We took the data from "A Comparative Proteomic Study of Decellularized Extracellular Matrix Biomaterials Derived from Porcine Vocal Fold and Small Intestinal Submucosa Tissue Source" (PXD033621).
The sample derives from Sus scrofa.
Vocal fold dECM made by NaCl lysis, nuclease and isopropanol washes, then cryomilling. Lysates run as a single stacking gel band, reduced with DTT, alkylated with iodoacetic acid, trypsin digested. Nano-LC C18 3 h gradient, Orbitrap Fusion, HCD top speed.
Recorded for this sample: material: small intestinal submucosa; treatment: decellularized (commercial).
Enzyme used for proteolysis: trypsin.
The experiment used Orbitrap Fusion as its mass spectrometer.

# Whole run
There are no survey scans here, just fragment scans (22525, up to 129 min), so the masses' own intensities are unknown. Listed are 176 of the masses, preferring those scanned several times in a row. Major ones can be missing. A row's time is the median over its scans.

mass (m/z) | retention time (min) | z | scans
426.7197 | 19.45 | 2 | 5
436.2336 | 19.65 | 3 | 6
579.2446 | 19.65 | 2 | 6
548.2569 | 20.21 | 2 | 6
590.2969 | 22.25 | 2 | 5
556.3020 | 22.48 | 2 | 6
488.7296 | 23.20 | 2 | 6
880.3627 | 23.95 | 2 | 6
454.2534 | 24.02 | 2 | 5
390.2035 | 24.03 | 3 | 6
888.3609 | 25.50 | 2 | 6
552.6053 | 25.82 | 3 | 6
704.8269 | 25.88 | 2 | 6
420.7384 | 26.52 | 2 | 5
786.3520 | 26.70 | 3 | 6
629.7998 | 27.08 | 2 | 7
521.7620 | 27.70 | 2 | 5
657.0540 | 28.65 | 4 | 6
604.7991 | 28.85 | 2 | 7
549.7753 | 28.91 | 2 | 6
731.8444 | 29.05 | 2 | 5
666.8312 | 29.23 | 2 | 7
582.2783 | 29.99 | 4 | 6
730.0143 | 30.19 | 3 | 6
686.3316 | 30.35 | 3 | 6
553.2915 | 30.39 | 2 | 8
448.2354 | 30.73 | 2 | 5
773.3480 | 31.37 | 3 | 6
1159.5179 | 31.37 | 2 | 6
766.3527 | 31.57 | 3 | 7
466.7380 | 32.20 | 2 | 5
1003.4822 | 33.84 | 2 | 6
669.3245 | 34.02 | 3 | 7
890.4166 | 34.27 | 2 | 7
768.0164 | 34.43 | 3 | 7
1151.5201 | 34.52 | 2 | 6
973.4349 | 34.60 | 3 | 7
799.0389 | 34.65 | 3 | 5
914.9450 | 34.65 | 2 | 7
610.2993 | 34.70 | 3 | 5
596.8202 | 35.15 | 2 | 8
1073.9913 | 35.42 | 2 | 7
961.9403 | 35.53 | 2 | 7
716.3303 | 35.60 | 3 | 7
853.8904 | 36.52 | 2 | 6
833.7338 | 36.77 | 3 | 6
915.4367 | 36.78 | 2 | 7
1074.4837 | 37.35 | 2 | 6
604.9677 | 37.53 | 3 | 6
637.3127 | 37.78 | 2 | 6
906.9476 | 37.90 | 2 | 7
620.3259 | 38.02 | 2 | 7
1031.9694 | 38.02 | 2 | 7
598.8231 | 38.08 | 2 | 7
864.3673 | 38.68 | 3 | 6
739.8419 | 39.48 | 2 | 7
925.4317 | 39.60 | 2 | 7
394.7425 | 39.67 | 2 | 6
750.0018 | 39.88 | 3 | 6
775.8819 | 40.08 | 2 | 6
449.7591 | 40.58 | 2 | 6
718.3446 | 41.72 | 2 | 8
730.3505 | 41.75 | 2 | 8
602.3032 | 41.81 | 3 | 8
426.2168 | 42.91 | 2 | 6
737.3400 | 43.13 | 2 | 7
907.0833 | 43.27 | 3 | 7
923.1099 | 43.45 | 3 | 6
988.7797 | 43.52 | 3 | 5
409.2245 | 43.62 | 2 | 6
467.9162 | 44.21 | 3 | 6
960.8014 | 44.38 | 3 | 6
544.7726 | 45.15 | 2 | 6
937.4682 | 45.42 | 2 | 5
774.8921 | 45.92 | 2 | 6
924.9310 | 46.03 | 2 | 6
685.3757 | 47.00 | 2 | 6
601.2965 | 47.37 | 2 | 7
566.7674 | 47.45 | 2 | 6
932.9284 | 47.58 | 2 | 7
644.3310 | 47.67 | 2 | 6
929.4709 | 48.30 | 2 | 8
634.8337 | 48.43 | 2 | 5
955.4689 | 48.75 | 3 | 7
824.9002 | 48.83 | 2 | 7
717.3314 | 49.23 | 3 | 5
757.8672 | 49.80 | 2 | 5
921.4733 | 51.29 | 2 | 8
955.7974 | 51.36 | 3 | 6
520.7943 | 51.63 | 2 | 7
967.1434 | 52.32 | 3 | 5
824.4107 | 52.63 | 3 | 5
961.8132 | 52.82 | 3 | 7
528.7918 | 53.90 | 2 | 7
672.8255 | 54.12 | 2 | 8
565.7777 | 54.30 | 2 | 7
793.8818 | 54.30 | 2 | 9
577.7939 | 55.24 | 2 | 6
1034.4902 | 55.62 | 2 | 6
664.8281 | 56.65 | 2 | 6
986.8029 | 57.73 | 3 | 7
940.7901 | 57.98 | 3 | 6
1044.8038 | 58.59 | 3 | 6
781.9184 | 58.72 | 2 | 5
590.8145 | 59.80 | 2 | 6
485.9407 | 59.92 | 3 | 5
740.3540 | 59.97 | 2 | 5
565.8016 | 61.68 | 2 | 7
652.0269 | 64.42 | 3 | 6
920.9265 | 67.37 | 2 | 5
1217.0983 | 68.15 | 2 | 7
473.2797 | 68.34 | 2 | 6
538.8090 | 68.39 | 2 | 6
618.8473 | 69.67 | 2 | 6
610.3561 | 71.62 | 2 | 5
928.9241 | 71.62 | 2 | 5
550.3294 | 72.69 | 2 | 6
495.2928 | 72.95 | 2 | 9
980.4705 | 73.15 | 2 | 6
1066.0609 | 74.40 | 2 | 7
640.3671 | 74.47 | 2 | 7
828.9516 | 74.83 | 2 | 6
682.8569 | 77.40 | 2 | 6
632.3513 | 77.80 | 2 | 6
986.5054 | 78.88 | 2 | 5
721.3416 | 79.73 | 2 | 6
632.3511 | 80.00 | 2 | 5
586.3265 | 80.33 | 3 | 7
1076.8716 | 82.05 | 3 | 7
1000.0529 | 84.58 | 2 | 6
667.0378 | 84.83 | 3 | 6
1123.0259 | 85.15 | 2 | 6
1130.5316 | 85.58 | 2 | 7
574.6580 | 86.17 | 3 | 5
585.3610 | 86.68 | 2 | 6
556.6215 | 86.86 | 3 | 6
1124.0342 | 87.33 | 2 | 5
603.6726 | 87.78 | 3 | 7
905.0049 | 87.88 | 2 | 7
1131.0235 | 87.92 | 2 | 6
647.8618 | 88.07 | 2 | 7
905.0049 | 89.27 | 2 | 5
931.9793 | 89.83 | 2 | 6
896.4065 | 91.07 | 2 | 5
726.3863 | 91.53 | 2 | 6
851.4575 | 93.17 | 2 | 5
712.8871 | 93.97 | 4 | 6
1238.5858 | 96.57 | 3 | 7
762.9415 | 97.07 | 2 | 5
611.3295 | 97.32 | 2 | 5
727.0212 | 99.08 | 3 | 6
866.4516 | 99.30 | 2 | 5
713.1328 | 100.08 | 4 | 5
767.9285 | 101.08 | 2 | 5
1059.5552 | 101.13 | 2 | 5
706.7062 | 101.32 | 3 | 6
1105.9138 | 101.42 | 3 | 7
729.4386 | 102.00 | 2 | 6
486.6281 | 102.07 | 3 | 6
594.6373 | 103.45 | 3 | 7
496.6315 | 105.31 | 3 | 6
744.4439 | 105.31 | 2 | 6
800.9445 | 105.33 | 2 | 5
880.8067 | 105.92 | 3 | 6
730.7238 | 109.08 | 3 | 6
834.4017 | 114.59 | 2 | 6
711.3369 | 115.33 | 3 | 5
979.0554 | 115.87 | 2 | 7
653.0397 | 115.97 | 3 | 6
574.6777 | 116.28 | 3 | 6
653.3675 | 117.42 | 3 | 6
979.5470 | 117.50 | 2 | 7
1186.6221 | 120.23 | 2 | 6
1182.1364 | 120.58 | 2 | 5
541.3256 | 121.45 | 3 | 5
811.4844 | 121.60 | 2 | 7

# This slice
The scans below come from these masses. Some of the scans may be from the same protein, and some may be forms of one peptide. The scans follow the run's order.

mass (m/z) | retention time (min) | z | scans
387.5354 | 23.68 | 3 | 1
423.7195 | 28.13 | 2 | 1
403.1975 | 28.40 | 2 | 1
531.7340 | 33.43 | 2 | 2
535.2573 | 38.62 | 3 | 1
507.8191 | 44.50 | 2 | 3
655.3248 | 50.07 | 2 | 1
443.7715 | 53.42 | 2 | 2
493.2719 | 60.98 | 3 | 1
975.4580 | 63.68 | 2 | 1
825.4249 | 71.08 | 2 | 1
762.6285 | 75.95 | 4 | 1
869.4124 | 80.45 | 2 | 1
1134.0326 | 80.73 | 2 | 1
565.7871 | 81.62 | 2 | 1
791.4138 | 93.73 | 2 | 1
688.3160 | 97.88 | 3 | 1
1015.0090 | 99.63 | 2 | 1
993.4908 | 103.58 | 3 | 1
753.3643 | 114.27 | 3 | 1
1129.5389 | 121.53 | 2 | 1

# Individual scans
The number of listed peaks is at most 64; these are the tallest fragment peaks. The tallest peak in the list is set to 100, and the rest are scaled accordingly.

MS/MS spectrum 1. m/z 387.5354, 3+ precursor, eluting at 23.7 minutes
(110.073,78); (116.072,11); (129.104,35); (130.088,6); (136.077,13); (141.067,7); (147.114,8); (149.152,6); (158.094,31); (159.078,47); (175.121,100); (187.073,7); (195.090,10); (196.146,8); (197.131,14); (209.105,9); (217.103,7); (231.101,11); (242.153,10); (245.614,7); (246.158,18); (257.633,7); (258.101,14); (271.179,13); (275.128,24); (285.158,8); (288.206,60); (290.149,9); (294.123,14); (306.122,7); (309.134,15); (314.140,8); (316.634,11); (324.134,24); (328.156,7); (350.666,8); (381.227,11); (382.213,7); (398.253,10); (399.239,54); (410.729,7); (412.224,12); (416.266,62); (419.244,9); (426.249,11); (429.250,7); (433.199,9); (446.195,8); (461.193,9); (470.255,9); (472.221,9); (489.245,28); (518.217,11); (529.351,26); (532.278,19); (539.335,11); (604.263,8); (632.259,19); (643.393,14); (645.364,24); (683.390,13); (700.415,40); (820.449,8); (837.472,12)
Fragment annotation: 175.12: y1 | 288.21: y2 | 416.27: y3 | 529.35: y4 | 643.39: y5 | 700.42: y6 | 837.47: y7 | 419.24: y7++ | 187.07: b2 | 324.13: b3 | 461.19: b4 | 231.10: b4++ | 518.22: b5 | 632.26: b6 | 316.63: b6++ | 158.09: y1-NH3 | 271.18: y2-NH3 | 398.25: y3-H2O | 399.24: y3-NH3 | 683.39: y6-NH3 | 820.45: y7-NH3 | 410.73: y7-NH3++ | 306.12: b3-H2O | 159.08: a2 | 433.20: a4 | 604.26: a6 | 195.09: internal HG | 209.11: internal AH | 242.15: internal LQ | 275.13: internal HH | 285.16: internal GNL | 309.13: internal HGN | 446.20: internal HHGN | 110.07: imm(H)
Proposed peptide: DAHHGNLQIR
Confidence: secure, 99%
Other possibilities: n/a
From: Kelch like family member 23 (SSB, A0A8D1RS28)

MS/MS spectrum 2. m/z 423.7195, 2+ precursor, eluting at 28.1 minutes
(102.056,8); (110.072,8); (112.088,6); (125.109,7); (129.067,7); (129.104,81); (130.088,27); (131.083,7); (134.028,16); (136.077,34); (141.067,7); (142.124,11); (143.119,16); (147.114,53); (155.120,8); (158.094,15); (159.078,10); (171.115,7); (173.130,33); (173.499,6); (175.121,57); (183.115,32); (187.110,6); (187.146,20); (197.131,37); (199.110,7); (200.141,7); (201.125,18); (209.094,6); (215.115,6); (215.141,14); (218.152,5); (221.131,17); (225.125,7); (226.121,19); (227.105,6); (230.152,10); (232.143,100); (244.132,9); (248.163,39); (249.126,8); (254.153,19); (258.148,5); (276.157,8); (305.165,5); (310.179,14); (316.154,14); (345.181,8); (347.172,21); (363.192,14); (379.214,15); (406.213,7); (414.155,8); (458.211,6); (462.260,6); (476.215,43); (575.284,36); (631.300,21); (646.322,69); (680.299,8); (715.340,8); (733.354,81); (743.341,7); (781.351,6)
Fragment annotation: 175.12: y1 | 232.14: y2 | 347.17: y3 | 476.22: y4 | 575.28: y5 | 646.32: y6 | 733.35: y7 | 201.13: b2 | 158.09: y1-NH3 | 215.12: y2-NH3 | 715.34: y7-H2O | 183.12: b2-H2O | 254.15: b3-H2O | 173.13: a2 | 131.08: internal SA-CO | 141.07: internal SA-H2O | 143.12: internal AV-CO | 159.08: internal SA | 171.12: internal AV | 258.15: internal SAV | 102.06: imm(E) | 112.09: imm(R-NH3)
Proposed peptide: LSAVEDGR
Confidence: secure, 99%
Other possibilities: n/a
From: Collagen alpha-1(XV) chain (A0A480RME8)

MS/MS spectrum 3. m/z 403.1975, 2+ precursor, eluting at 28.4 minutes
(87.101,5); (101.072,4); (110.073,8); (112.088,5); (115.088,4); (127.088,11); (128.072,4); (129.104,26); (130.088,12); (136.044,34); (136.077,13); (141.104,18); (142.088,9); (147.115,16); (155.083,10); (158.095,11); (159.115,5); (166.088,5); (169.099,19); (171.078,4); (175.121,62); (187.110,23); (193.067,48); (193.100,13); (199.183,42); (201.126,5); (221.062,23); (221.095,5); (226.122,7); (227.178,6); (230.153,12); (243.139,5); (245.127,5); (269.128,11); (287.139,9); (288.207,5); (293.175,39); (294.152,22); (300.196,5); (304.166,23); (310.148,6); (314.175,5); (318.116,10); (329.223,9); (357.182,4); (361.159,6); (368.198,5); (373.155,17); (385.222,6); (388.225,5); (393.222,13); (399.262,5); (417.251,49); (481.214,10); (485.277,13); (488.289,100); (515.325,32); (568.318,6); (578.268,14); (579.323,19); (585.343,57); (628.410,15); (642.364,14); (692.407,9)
Fragment annotation: 175.12: y1 | 304.17: y2 | 417.25: y3 | 488.29: y4 | 585.34: y5 | 293.18: y5++ | 642.36: y6 | 221.06: b2 | 318.12: b3 | 158.10: y1-NH3 | 287.14: y2-NH3 | 568.32: y5-NH3 | 136.04: a1 | 193.07: a2 | 127.09: internal GP-CO | 141.10: internal PA-CO | 155.08: internal GP | 169.10: internal PA | 226.12: internal GPA | 243.14: internal IE | 314.18: internal AIE | 112.09: imm(R-NH3)
Proposed peptide: M(diox)GPAIER
Confidence: probable, 85%
Other possibilities: n/a
From: Heterogeneous nuclear ribonucleoprotein M (A0A8D1IKF8)

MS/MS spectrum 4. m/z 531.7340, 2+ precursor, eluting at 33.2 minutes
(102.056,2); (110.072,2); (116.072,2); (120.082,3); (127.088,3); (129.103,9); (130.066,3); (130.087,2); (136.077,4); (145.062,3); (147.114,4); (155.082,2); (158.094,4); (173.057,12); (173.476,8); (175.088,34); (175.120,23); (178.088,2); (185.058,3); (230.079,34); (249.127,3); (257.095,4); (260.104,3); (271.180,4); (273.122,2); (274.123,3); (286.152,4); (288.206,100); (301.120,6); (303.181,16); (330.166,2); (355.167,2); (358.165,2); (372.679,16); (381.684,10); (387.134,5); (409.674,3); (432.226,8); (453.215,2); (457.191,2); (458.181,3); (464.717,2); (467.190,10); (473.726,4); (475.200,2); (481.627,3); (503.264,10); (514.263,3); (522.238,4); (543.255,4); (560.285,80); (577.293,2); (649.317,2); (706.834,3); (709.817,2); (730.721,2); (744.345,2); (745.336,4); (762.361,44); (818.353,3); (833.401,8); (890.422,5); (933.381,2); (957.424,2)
Fragment annotation: 175.12: y1 | 303.18: y2 | 432.23: y3 | 503.26: y4 | 560.29: y5 | 762.36: y6 | 381.68: y6++ | 833.40: y7 | 890.42: y8 | 173.06: b2 | 230.08: b3 | 301.12: b4 | 158.09: y1-NH3 | 286.15: y2-NH3 | 543.26: y5-NH3 | 744.35: y6-H2O | 745.34: y6-NH3 | 372.68: y6-H2O++ | 145.06: a2 | 273.12: a4 | 260.10: internal W(ox)G | 274.12: internal AW(ox) | 102.06: imm(E)
Proposed peptide: DGGAW(ox)GAEQR
Confidence: probable, 90%
Other possibilities: n/a
From: Galectin-1 (LGALS1, Q49I35)

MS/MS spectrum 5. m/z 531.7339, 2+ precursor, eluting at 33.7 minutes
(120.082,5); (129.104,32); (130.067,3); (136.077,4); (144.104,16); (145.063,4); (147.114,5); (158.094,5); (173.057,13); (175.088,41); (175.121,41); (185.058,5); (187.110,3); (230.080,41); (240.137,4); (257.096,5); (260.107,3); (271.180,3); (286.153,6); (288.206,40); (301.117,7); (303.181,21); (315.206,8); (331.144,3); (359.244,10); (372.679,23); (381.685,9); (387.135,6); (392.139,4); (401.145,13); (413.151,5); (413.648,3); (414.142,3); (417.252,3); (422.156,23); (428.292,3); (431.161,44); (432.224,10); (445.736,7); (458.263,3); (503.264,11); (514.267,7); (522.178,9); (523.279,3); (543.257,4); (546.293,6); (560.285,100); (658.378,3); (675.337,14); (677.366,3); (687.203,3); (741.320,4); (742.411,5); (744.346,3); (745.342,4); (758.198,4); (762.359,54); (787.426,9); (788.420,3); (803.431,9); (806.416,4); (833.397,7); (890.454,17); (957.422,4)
The same precursor as scan 4. Shared peaks include that scan's y1, y2, y3, y4, y5, y6, y6++ and y7.
Fragment annotation: 175.12: y1 | 303.18: y2 | 432.22: y3 | 503.26: y4 | 560.29: y5 | 762.36: y6 | 381.69: y6++ | 833.40: y7 | 173.06: b2 | 230.08: b3 | 301.12: b4 | 158.09: y1-NH3 | 286.15: y2-NH3 | 543.26: y5-NH3 | 744.35: y6-H2O | 745.34: y6-NH3 | 372.68: y6-H2O++ | 145.06: a2 | 260.11: internal W(ox)G | 331.14: internal GAW(ox)
Proposed peptide: DGGAW(ox)GAEQR
Confidence: probable, 90%
Other possibilities: n/a
From: Galectin-1 (LGALS1, Q49I35)

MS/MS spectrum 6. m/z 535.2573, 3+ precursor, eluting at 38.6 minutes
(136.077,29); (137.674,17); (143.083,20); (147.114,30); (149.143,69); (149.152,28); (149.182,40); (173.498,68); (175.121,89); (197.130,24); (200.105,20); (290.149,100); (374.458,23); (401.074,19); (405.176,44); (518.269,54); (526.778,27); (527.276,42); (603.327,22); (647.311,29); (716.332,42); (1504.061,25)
Fragment annotation: no ion series assigned
Proposed peptide: no reliable match

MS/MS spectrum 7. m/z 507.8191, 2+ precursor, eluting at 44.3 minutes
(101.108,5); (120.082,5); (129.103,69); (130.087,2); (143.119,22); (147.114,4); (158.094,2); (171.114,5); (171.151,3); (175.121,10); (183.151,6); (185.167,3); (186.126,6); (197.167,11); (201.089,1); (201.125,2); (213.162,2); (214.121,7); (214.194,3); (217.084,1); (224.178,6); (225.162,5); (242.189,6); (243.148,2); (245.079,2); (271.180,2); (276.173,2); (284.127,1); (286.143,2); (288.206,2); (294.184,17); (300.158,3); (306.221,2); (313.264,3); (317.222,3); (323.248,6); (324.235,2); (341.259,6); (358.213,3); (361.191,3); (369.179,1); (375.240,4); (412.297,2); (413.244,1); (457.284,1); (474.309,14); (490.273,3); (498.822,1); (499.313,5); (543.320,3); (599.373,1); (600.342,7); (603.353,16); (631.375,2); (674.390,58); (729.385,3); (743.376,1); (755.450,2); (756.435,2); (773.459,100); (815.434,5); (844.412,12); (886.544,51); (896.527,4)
Fragment annotation: 175.12: y1 | 288.21: y2 | 375.24: y3 | 474.31: y4 | 603.35: y5 | 674.39: y6 | 773.46: y7 | 886.54: y8 | 242.19: b2 | 341.26: b3 | 412.30: b4 | 158.09: y1-NH3 | 271.18: y2-NH3 | 358.21: y3-NH3 | 457.28: y4-NH3 | 755.45: y7-H2O | 756.44: y7-NH3 | 224.18: b2-H2O | 225.16: b2-NH3 | 323.25: b3-H2O | 324.24: b3-NH3 | 101.11: a1 | 214.19: a2 | 313.26: a3 | 498.82: p-H2O++ | 499.31: p-NH3++ | 143.12: internal VA-CO | 171.11: internal VA | 185.17: internal LV-CO | 201.09: internal AE | 201.13: internal SL | 213.16: internal LV | 300.16: internal VAE | 413.24: internal LVAE
Proposed peptide: KLVAEVSLR
Confidence: secure, 99%
Other possibilities: n/a
From: Protein-glutamine gamma-glutamyltransferase 2 (TGM2, A0A8D1U9A1)

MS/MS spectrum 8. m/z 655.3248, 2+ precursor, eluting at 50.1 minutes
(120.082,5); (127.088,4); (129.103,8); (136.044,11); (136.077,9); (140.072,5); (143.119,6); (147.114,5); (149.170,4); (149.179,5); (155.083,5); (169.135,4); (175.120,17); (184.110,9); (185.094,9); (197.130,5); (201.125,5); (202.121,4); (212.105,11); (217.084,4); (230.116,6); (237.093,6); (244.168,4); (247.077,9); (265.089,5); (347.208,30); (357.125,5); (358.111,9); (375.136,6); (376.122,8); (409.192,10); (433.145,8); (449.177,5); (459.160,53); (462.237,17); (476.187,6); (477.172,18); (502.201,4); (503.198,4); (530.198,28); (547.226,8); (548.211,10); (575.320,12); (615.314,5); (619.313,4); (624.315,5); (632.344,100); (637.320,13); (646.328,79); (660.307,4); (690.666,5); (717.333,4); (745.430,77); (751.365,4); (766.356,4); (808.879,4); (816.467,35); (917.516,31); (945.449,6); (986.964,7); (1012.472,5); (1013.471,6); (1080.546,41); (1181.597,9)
Fragment annotation: 175.12: y1 | 347.21: y3 | 462.24: y4 | 575.32: y5 | 632.34: y6 | 745.43: y7 | 816.47: y8 | 917.52: y9 | 1080.55: y10 | 1181.60: y11 | 230.12: b2 | 615.31: y6-NH3 | 212.11: b2-H2O | 375.14: b3-H2O | 376.12: b3-NH3 | 476.19: b4-H2O | 477.17: b4-NH3 | 547.23: b5-H2O | 548.21: b5-NH3 | 660.31: b6-H2O | 717.33: b7-H2O | 945.45: b9-H2O | 202.12: a2 | 646.33: p-H2O++ | 217.08: internal DT | 237.09: internal TM(diox)-CO | 247.08: internal TM(diox)-H2O | 265.09: internal TM(diox)
Proposed peptide: QTM(diox)TALGIDTAR
Confidence: probable, 90%
Other possibilities: n/a
From: Integrin alpha-1 (A0A8D0W0S7)

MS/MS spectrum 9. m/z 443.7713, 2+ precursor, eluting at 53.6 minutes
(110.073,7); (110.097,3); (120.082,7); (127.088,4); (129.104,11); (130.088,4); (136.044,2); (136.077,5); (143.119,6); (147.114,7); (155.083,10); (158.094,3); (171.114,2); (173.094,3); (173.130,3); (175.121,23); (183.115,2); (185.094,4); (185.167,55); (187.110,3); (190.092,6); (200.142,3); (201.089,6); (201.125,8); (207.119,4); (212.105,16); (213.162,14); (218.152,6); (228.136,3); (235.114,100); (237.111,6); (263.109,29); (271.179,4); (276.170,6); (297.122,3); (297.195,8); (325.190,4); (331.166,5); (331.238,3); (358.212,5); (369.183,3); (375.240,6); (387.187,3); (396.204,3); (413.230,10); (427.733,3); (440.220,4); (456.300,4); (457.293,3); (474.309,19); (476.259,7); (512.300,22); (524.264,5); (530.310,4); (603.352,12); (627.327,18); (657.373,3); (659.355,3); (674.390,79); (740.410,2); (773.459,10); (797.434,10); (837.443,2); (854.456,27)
Compared with scan 7, the neutral mass is about 128.10 Da lighter. The peaks in common include that scan's y1, y3, y4, y5, y6 and y7. Shifted by that mass: scan 7's b3 to 213.16 (b2 here).
Fragment annotation: 175.12: y1 | 375.24: y3 | 474.31: y4 | 603.35: y5 | 674.39: y6 | 773.46: y7 | 213.16: b2 | 158.09: y1-NH3 | 271.18: y2-NH3 | 358.21: y3-NH3 | 456.30: y4-H2O | 185.17: a2
Proposed peptide: LVAEVSLR
Confidence: secure, 99%
Other possibilities: n/a
From: Protein-glutamine gamma-glutamyltransferase 2 (TGM2, A0A8D1U9A1)

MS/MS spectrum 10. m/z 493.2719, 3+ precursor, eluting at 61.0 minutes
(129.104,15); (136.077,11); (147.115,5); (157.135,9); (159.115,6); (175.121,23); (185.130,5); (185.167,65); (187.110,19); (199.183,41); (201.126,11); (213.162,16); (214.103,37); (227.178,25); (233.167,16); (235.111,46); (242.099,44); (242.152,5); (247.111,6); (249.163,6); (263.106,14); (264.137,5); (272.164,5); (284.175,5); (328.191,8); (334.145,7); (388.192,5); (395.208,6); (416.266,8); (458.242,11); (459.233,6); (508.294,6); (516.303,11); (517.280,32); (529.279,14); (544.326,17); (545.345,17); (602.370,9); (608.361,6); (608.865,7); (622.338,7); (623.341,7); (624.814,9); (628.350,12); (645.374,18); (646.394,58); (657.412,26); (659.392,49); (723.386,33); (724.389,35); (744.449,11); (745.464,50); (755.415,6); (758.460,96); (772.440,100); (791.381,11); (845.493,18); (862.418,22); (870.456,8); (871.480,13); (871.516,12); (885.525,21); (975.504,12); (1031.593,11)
Fragment annotation: 175.12: y1 | 517.28: y5 | 645.37: y6 | 744.45: y7 | 845.49: y8 | 1031.59: y10 | 516.30: y10++ | 608.36: y12++ | 263.11: b2 | 334.15: b3 | 628.35: y6-NH3 | 235.11: a2 | 608.87: y12++ 13C
Proposed peptide: DFAISVTVKPSSAR
Confidence: secure, 99%
Other possibilities: n/a
From: Collagen alpha-1(XV) chain (A0A480RME8)

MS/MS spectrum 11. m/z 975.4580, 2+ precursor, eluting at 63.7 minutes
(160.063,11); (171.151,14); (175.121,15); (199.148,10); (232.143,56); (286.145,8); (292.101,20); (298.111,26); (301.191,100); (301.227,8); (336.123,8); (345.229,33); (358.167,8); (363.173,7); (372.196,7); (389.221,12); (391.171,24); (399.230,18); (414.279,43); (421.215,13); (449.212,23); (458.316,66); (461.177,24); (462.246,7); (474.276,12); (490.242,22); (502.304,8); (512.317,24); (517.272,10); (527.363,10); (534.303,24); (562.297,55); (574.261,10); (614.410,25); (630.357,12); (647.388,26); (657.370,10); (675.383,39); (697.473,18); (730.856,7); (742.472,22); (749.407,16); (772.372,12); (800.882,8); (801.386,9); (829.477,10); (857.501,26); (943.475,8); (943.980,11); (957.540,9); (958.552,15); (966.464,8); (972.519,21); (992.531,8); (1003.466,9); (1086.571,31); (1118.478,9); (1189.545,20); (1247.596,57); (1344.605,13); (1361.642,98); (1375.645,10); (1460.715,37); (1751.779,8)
Fragment annotation: 175.12: y1 | 232.14: y2 | 345.23: y3 | 458.32: y4 | 614.41: y6 | 742.47: y7 | 857.50: y8 | 972.52: y9 | 1086.57: y10 | 1247.60: y11 | 1361.64: y12 | 1460.72: y13 | 730.86: y13++ | 1751.78: y16 | 199.15: b2 | 490.24: b5 | 1344.61: y12-NH3 | 171.15: a2 | 462.25: a5 | 943.48: p-CH4SO++ | 966.46: p-H2O++ | 292.10: internal SGM(ox) | 391.17: internal VSGM(ox) | 943.98: p-CH4SO++ 13C
Proposed peptide: VVSGM(ox)VNC(cm)NDDQGVLLGR
Confidence: secure, 99%
Other possibilities: n/a
From: Protein-glutamine gamma-glutamyltransferase 2 (TGM2, A0A8D1U9A1)

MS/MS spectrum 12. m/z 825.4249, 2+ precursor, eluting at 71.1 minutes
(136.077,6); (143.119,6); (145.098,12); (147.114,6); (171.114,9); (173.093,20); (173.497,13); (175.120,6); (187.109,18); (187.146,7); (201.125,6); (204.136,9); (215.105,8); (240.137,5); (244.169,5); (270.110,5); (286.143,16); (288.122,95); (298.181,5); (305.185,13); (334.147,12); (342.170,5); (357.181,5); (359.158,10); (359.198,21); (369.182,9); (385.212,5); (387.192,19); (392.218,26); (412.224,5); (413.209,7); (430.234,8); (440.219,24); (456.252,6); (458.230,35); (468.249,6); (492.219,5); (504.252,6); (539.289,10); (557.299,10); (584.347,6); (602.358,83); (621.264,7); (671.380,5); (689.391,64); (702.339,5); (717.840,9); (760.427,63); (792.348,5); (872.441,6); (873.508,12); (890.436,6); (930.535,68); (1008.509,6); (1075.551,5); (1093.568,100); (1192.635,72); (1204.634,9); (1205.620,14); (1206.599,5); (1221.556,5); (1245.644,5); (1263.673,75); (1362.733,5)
Fragment annotation: 147.11: y1 | 204.14: y2 | 305.19: y3 | 392.22: y4 | 602.36: y6 | 689.39: y7 | 760.43: y8 | 873.51: y9 | 930.54: y10 | 1093.57: y11 | 1192.64: y12 | 1263.67: y13 | 1362.73: y14 | 173.09: b2 | 288.12: b3 | 387.19: b4 | 458.23: b5 | 557.30: b6 | 890.44: b9 | 187.11: y2-NH3 | 584.35: y6-H2O | 671.38: y7-H2O | 1075.55: y11-H2O | 270.11: b3-H2O | 369.18: b4-H2O | 440.22: b5-H2O | 539.29: b6-H2O | 145.10: a2 | 359.20: a4 | 430.23: a5 | 143.12: internal VA-CO | 171.11: internal VA | 201.13: internal LS | 215.11: internal DV | 286.14: internal ADV | 298.18: internal SPL | 334.15: internal AVM(diox) | 357.18: internal ADVA | 385.21: internal DVAV | 456.25: internal PLSTG
Proposed peptide: TADVAVM(diox)GLASPLSTGK
Confidence: probable, 90%
Other possibilities: n/a
From: Collagen alpha-1(XV) chain (A0A480RME8)

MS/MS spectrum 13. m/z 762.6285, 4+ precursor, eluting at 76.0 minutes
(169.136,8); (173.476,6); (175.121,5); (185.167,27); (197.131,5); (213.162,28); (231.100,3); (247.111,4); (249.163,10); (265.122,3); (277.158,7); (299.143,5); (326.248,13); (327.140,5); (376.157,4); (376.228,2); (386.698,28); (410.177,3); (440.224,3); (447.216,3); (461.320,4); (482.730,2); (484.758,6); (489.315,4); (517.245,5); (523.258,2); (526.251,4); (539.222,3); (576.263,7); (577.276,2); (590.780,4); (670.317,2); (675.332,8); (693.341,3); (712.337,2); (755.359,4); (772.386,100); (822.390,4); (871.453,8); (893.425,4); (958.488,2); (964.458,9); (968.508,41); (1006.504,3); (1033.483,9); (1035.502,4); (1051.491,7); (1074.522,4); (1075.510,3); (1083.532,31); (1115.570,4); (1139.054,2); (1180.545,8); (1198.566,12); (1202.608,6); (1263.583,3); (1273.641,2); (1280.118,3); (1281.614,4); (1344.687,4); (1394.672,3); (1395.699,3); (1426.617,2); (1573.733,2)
Fragment annotation: 175.12: y1 | 576.26: y4 | 675.33: y5 | 772.39: y6 | 386.70: y6++ | 871.45: y7 | 968.51: y8 | 484.76: y8++ | 1115.57: y9 | 1202.61: y10 | 1273.64: y11 | 1344.69: y12 | 1006.50: y18++ | 1083.53: y20++ | 1198.57: y22++ | 1280.12: y23++ | 213.16: b2 | 326.25: b3 | 489.32: b4 | 958.49: b26+++ | 755.36: y6-NH3 | 1074.52: y20-H2O++ | 1139.05: y21-H2O++ | 185.17: a2 | 461.32: a4 | 169.14: internal PV-CO | 197.13: internal PV | 231.10: internal TE | 247.11: internal YT-H2O | 249.16: internal LY-CO | 265.12: internal YT | 277.16: internal LY | 299.14: internal YY-CO | 327.14: internal YY | 440.22: internal LYY
Proposed peptide: VILYYTEPGSQVSHEAASFPVPVM(diox)THR
Confidence: probable, 85%
Other possibilities: n/a
From: Collagen alpha-1(XV) chain (A0A480RME8)

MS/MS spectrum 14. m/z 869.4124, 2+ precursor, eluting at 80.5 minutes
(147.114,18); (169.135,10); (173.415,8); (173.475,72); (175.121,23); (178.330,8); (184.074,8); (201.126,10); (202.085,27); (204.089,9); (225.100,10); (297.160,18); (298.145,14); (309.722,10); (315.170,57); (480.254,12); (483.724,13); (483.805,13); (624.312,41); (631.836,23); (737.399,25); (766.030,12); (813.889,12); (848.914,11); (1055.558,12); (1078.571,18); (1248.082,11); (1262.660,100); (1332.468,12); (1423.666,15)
Fragment annotation: 147.11: y1 | 624.31: y5 | 737.40: y6 | 1078.57: y10 | 1262.66: y12 | 631.84: y12++ | 1423.67: y13 | 202.09: b2 | 315.17: b3 | 184.07: b2-H2O | 297.16: b3-H2O | 298.15: b3-NH3 | 201.13: internal SL
Proposed peptide: NSLC(cm)PSGGNIISNLM(diox)K
Confidence: outside chance, 35%
Other possibilities: n/a
From: CD81 molecule (A0A8D0YZF6), if the peptide is right

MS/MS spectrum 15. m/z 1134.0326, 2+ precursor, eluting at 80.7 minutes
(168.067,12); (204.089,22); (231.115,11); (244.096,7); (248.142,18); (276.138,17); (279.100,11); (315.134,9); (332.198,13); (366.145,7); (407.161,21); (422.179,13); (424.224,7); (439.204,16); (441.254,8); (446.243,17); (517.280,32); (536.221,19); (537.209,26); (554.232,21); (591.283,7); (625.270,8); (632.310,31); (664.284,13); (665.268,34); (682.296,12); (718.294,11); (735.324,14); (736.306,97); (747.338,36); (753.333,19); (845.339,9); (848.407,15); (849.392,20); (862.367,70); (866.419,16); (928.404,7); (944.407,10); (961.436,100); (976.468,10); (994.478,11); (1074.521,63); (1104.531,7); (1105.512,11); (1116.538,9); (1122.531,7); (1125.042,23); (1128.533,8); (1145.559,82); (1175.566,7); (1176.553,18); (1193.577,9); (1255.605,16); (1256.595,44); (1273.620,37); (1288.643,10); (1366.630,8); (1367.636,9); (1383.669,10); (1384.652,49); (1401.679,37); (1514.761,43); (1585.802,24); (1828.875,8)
Fragment annotation: 332.20: y3 | 446.24: y4 | 517.28: y5 | 632.31: y6 | 747.34: y7 | 862.37: y8 | 961.44: y9 | 1074.52: y10 | 1145.56: y11 | 1273.62: y12 | 1401.68: y13 | 1514.76: y14 | 1585.80: y15 | 276.14: b2 | 439.20: b3 | 554.23: b4 | 682.30: b5 | 753.33: b6 | 866.42: b7 | 994.48: b8 | 1122.53: b9 | 1193.58: b10 | 845.34: y8-NH3 | 944.41: y9-NH3 | 1128.53: y11-NH3 | 1255.61: y12-H2O | 1256.60: y12-NH3 | 1383.67: y13-H2O | 1384.65: y13-NH3 | 422.18: b3-NH3 | 536.22: b4-H2O | 537.21: b4-NH3 | 664.28: b5-H2O | 665.27: b5-NH3 | 735.32: b6-H2O | 736.31: b6-NH3 | 848.41: b7-H2O | 849.39: b7-NH3 | 976.47: b8-H2O | 1104.53: b9-H2O | 1105.51: b9-NH3 | 1175.57: b10-H2O | 1176.55: b10-NH3 | 1288.64: b11-H2O | 248.14: a2 | 1125.04: p-H2O++ | 244.10: internal DQ | 279.10: internal YD | 315.13: internal DQA | 407.16: internal YDQ | 441.25: internal QALQ
Proposed peptide: QFYDQALQQAIVDDDANNAK
Confidence: secure, 99%
Other possibilities: n/a
From: CD81 molecule (A0A8D0YZF6)

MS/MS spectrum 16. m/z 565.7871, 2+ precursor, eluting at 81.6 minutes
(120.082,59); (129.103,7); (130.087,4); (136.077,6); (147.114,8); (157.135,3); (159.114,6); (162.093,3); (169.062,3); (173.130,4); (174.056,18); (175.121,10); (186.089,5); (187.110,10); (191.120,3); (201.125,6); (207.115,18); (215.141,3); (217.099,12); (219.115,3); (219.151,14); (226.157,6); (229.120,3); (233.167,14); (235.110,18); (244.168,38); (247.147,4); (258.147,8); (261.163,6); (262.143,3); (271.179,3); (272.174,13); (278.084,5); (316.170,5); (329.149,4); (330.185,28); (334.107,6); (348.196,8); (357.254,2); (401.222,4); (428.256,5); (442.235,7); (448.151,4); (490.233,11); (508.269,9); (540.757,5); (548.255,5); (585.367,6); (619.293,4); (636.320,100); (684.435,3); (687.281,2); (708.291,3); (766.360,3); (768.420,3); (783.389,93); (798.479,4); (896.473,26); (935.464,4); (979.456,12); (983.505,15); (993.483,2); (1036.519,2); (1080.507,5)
Fragment annotation: 175.12: y1 | 636.32: y6 | 783.39: y7 | 896.47: y8 | 983.51: y9 | 235.11: b2 | 348.20: b3 | 271.18: y2-NH3 | 548.26: y5-NH3 | 619.29: y6-NH3 | 766.36: y7-NH3 | 217.10: b2-H2O | 330.19: b3-H2O | 207.12: a2 | 173.13: internal SL-CO | 186.09: internal AGG | 191.12: internal FA-CO | 201.13: internal SL | 219.12: internal FA | 233.17: internal LF-CO | 261.16: internal LF | 278.08: internal GGM(diox) | 120.08: imm(F)
Proposed peptide: FSLFAGGM(diox)LR
Confidence: probable, 90%
Other possibilities: n/a
From: Beta-1,4-galactosyltransferase 7 (TMED9, A0A8D1JG30)

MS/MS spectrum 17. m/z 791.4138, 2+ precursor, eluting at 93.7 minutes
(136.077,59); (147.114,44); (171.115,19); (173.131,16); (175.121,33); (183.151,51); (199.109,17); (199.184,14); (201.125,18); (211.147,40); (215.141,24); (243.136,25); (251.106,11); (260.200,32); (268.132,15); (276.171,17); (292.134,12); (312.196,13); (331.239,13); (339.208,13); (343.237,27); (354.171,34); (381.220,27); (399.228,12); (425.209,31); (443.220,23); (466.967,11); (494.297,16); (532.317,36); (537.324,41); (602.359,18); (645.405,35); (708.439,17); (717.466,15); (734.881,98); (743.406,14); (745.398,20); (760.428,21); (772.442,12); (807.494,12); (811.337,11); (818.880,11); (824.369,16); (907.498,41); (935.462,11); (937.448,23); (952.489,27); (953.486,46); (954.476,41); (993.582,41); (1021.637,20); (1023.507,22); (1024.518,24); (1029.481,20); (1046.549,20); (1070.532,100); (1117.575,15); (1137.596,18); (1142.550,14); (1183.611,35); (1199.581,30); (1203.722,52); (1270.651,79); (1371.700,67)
Fragment annotation: 147.11: y1 | 260.20: y2 | 331.24: y3 | 532.32: y5 | 645.41: y6 | 760.43: y7 | 907.50: y8 | 1070.53: y9 | 1183.61: y10 | 1270.65: y11 | 1371.70: y12 | 734.88: y13++ | 211.15: b2 | 312.20: b3 | 399.23: b4 | 937.45: b8 | 743.41: y7-NH3 | 381.22: b4-H2O | 183.15: a2 | 171.12: internal PT-CO | 173.13: internal SI-CO | 199.11: internal PT | 201.13: internal SI
Proposed peptide: LPTSIM(diox)FDISNALK
Confidence: probable, 90%
Other possibilities: n/a
From: ABI family member 3 binding protein (ABI3BP, A0A8D1C1Z1)

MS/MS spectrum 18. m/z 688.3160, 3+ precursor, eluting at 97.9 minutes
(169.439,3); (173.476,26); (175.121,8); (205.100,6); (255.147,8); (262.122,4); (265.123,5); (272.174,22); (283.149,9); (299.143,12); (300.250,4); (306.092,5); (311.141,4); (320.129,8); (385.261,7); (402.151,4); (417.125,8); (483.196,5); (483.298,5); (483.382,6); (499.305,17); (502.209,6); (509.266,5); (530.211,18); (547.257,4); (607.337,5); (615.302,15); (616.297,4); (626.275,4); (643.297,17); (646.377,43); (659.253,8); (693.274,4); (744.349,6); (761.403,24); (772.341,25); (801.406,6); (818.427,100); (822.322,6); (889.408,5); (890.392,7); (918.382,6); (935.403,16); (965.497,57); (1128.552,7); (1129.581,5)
Fragment annotation: 175.12: y1 | 272.17: y2 | 385.26: y3 | 499.31: y4 | 646.38: y5 | 761.40: y6 | 818.43: y7 | 965.50: y8 | 1128.55: y9 | 402.15: b3 | 530.21: b4 | 643.30: b5 | 772.34: b6 | 935.40: b7 | 255.15: y2-NH3 | 801.41: y7-NH3 | 626.28: b5-NH3 | 918.38: b7-NH3 | 615.30: a5 | 744.35: a6 | 205.10: internal FG | 262.12: internal FN | 283.15: internal YF-CO | 311.14: internal YF | 320.13: internal FGD | 417.13: internal C(triox)HQ | 483.20: internal YFGD
Proposed peptide: IC(triox)HQIEYYFGDFNLPR
Confidence: probable, 85%
Other possibilities: n/a
From: Kelch like family member 23 (SSB, A0A8D1RS28)

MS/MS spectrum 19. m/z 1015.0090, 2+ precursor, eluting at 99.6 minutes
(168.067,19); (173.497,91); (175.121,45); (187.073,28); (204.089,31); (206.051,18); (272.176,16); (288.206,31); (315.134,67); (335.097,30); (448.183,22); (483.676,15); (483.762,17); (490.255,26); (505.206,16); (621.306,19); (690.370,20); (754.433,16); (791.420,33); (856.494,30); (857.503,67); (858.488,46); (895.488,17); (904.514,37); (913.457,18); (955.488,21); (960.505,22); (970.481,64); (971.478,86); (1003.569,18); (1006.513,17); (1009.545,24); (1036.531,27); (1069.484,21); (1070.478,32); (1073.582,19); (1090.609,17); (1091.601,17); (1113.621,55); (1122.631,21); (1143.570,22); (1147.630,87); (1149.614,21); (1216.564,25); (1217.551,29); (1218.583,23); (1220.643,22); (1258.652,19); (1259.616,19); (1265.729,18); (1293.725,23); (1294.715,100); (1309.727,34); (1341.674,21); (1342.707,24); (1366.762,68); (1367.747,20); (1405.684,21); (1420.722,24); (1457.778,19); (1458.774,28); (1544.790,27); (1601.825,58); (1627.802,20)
Fragment annotation: 490.26: y4 | 690.37: y6 | 791.42: y7 | 904.51: y8 | 1003.57: y9 | 1090.61: y10 | 1147.63: y11 | 1294.72: y12 | 1457.78: y13 | 1544.79: y14 | 1601.83: y15 | 187.07: b2 | 315.13: b3 | 1073.58: y10-NH3 | 913.46: y17-NH3++ | 1006.51: p-NH3++ | 1458.77: y13 13C
Proposed peptide: GEQIGSYFGSVLTTVDIDK
Confidence: secure, 99%
Other possibilities: n/a
From: Integrin alpha-1 (A0A8D0W0S7)

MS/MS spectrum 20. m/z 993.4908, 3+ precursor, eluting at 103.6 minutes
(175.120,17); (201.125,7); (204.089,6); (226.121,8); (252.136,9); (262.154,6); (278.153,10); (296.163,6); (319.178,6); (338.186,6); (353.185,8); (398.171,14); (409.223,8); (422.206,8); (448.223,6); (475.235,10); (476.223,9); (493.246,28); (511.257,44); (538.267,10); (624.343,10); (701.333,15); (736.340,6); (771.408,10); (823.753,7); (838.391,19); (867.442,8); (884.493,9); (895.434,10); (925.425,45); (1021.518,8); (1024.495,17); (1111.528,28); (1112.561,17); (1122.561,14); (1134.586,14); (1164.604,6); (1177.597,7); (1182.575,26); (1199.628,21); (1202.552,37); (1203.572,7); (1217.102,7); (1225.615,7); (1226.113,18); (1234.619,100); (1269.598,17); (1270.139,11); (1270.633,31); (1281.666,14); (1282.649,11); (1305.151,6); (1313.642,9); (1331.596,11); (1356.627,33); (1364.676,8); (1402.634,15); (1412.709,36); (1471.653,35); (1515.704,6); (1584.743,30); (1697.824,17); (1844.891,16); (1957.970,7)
Fragment annotation: 175.12: y1 | 262.15: y2 | 409.22: y3 | 538.27: y4 | 701.33: y5 | 838.39: y6 | 925.43: y7 | 1024.50: y8 | 1111.53: y9 | 1182.58: y10 | 1269.60: y11 | 1356.63: y12 | 1471.65: y13 | 736.34: y13++ | 1584.74: y14 | 1697.82: y15 | 1844.89: y16 | 1957.97: y17 | 1234.62: y22++ | 1270.14: y23++ | 1313.64: y24++ | 1412.71: y26++ | 252.14: b3 | 353.19: b4 | 511.26: b6 | 1134.59: b12 | 1281.67: b13 | 1225.62: y22-H2O++ | 1226.11: y22-NH3++ | 1305.15: y24-NH3++ | 422.21: b5-H2O | 493.25: b6-H2O | 226.12: internal PQ | 278.15: internal PPT-H2O | 296.16: internal PPT | 398.17: internal PQGD | 624.34: internal PQGDLL | 1270.63: y23++ 13C
Proposed peptide: GPPTSAPQGDLLFLLDSSASVSHYEFSR
Confidence: secure, 99%
Other possibilities: n/a
From: von Willebrand factor A domain-containing protein 1 (VWA1, A0A8D0T9R7)

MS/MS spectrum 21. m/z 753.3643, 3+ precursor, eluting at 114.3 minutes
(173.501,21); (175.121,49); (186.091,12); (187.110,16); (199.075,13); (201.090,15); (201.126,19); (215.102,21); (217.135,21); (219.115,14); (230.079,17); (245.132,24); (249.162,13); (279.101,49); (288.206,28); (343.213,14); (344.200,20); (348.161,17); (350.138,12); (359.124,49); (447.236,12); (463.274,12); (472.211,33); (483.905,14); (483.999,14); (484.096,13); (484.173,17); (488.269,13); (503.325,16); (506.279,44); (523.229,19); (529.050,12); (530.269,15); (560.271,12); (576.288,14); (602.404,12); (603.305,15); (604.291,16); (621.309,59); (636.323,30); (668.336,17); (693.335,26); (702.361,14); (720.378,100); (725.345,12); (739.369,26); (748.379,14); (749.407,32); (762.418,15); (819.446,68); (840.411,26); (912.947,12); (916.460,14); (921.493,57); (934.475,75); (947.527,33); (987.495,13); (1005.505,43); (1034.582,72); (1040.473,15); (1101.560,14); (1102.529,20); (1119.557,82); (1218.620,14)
Fragment annotation: 175.12: y1 | 288.21: y2 | 506.28: y3 | 621.31: y4 | 720.38: y5 | 819.45: y6 | 934.48: y7 | 1005.51: y8 | 1119.56: y9 | 1218.62: y10 | 279.10: b2 | 350.14: b3 | 693.34: b6 | 840.41: b7 | 1040.47: b9 | 488.27: y3-H2O | 245.13: y3-NH3++ | 702.36: y5-H2O | 916.46: y7-H2O | 987.50: y8-H2O | 1101.56: y9-H2O | 1102.53: y9-NH3 | 186.09: internal NA | 201.09: internal AE | 219.12: internal FA | 344.20: internal PFV | 348.16: internal FAE
Proposed peptide: YDAPFVFAEVNADVVDW(diox)IR
Confidence: probable, 90%
Other possibilities: n/a
From: Protein-glutamine gamma-glutamyltransferase 2 (TGM2, A0A8D1U9A1)

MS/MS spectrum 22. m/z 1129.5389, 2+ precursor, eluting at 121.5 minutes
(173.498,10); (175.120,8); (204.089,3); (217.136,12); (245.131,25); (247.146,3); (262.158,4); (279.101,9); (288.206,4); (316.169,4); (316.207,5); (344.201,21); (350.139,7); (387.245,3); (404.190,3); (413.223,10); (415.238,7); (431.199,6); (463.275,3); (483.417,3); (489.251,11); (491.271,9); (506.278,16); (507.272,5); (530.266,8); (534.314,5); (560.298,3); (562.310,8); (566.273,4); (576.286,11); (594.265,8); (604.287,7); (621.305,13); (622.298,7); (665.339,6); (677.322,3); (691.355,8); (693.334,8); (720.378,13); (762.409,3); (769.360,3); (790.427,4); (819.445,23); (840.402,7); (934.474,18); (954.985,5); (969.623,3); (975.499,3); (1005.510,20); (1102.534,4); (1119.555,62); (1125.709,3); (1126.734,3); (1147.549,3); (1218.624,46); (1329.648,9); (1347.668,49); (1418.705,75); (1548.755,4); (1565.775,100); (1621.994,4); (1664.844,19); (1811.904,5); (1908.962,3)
The same neutral mass as scan 21, at another charge, but 7 min later. Recurring here: that scan's y3, y4, y5, y6, y7, y8, y9 and y10.
Fragment annotation: 175.12: y1 | 288.21: y2 | 506.28: y3 | 621.31: y4 | 720.38: y5 | 819.45: y6 | 934.47: y7 | 1005.51: y8 | 1119.56: y9 | 1218.62: y10 | 1347.67: y11 | 1418.71: y12 | 1565.78: y13 | 1664.84: y14 | 1811.90: y15 | 1908.96: y16 | 954.99: y16++ | 279.10: b2 | 350.14: b3 | 594.27: b5 | 693.33: b6 | 840.40: b7 | 489.25: y3-NH3 | 1102.53: y9-NH3 | 1329.65: y11-H2O | 1548.76: y13-NH3 | 665.34: a6 | 217.14: internal PF-CO | 245.13: internal PF | 247.15: internal FV | 316.17: internal APF | 344.20: internal PFV | 415.24: internal APFV | 431.20: internal DAPF | 491.27: internal PFVF | 562.31: internal PFVFA | 691.36: internal PFVFAE
Proposed peptide: YDAPFVFAEVNADVVDW(diox)IR
Confidence: probable, 90%
Other possibilities: n/a
From: Protein-glutamine gamma-glutamyltransferase 2 (TGM2, A0A8D1U9A1)

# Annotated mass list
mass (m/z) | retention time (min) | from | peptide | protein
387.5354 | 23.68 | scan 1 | DAHHGNLQIR | SSB
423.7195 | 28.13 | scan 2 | LSAVEDGR | Collagen alpha-1(XV) chain (A0A480RME8)
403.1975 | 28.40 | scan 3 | M(diox)GPAIER | Heterogeneous nuclear ribonucleoprotein M (A0A8D1IKF8)
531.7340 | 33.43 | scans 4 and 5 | DGGAW(ox)GAEQR | LGALS1
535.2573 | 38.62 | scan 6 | unknown | -
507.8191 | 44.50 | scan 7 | KLVAEVSLR | TGM2
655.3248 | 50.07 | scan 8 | QTM(diox)TALGIDTAR | Integrin alpha-1 (A0A8D0W0S7)
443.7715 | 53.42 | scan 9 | LVAEVSLR | TGM2
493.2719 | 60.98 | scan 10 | DFAISVTVKPSSAR | Collagen alpha-1(XV) chain (A0A480RME8)
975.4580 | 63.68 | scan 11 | VVSGM(ox)VNC(cm)NDDQGVLLGR | TGM2
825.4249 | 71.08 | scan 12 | TADVAVM(diox)GLASPLSTGK | Collagen alpha-1(XV) chain (A0A480RME8)
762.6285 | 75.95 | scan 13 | VILYYTEPGSQVSHEAASFPVPVM(diox)THR | Collagen alpha-1(XV) chain (A0A480RME8)
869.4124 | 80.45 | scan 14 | NSLC(cm)PSGGNIISNLM(diox)K (only a guess) | CD81 molecule (A0A8D0YZF6), if the peptide is right
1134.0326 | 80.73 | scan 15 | QFYDQALQQAIVDDDANNAK | CD81 molecule (A0A8D0YZF6)
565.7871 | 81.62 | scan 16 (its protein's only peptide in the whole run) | FSLFAGGM(diox)LR | TMED9 (rests on one peptide)
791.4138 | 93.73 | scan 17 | LPTSIM(diox)FDISNALK | ABI3BP
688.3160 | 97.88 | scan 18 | IC(triox)HQIEYYFGDFNLPR | SSB
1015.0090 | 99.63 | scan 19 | GEQIGSYFGSVLTTVDIDK | Integrin alpha-1 (A0A8D0W0S7)
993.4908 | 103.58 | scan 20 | GPPTSAPQGDLLFLLDSSASVSHYEFSR | VWA1
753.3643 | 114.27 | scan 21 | YDAPFVFAEVNADVVDW(diox)IR | TGM2
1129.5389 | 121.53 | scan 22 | YDAPFVFAEVNADVVDW(diox)IR | TGM2

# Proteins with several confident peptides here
- Scans 1 and 18: 2 peptides of Kelch like family member 23 (SSB, A0A8D1RS28). These scans cover residues 64-79 and 334-343 of its 448 residues.
- Scans 2, 10, 12 and 13: 4 peptides of Collagen alpha-1(XV) chain (A0A480RME8). These scans cover residues 89-102, 123-130, 133-159 and 1322-1338 of its 1366 residues.
- Scans 7, 9, 11, 21 and 22: 4 peptides of Protein-glutamine gamma-glutamyltransferase 2 (TGM2, A0A8D1U9A1). These scans cover residues 223-240, 388-406 and 602-610 of its 687 residues.
- Scans 8 and 19: 2 peptides of Integrin alpha-1 (A0A8D0W0S7). These scans cover residues 255-266 and 490-508 of its 1185 residues.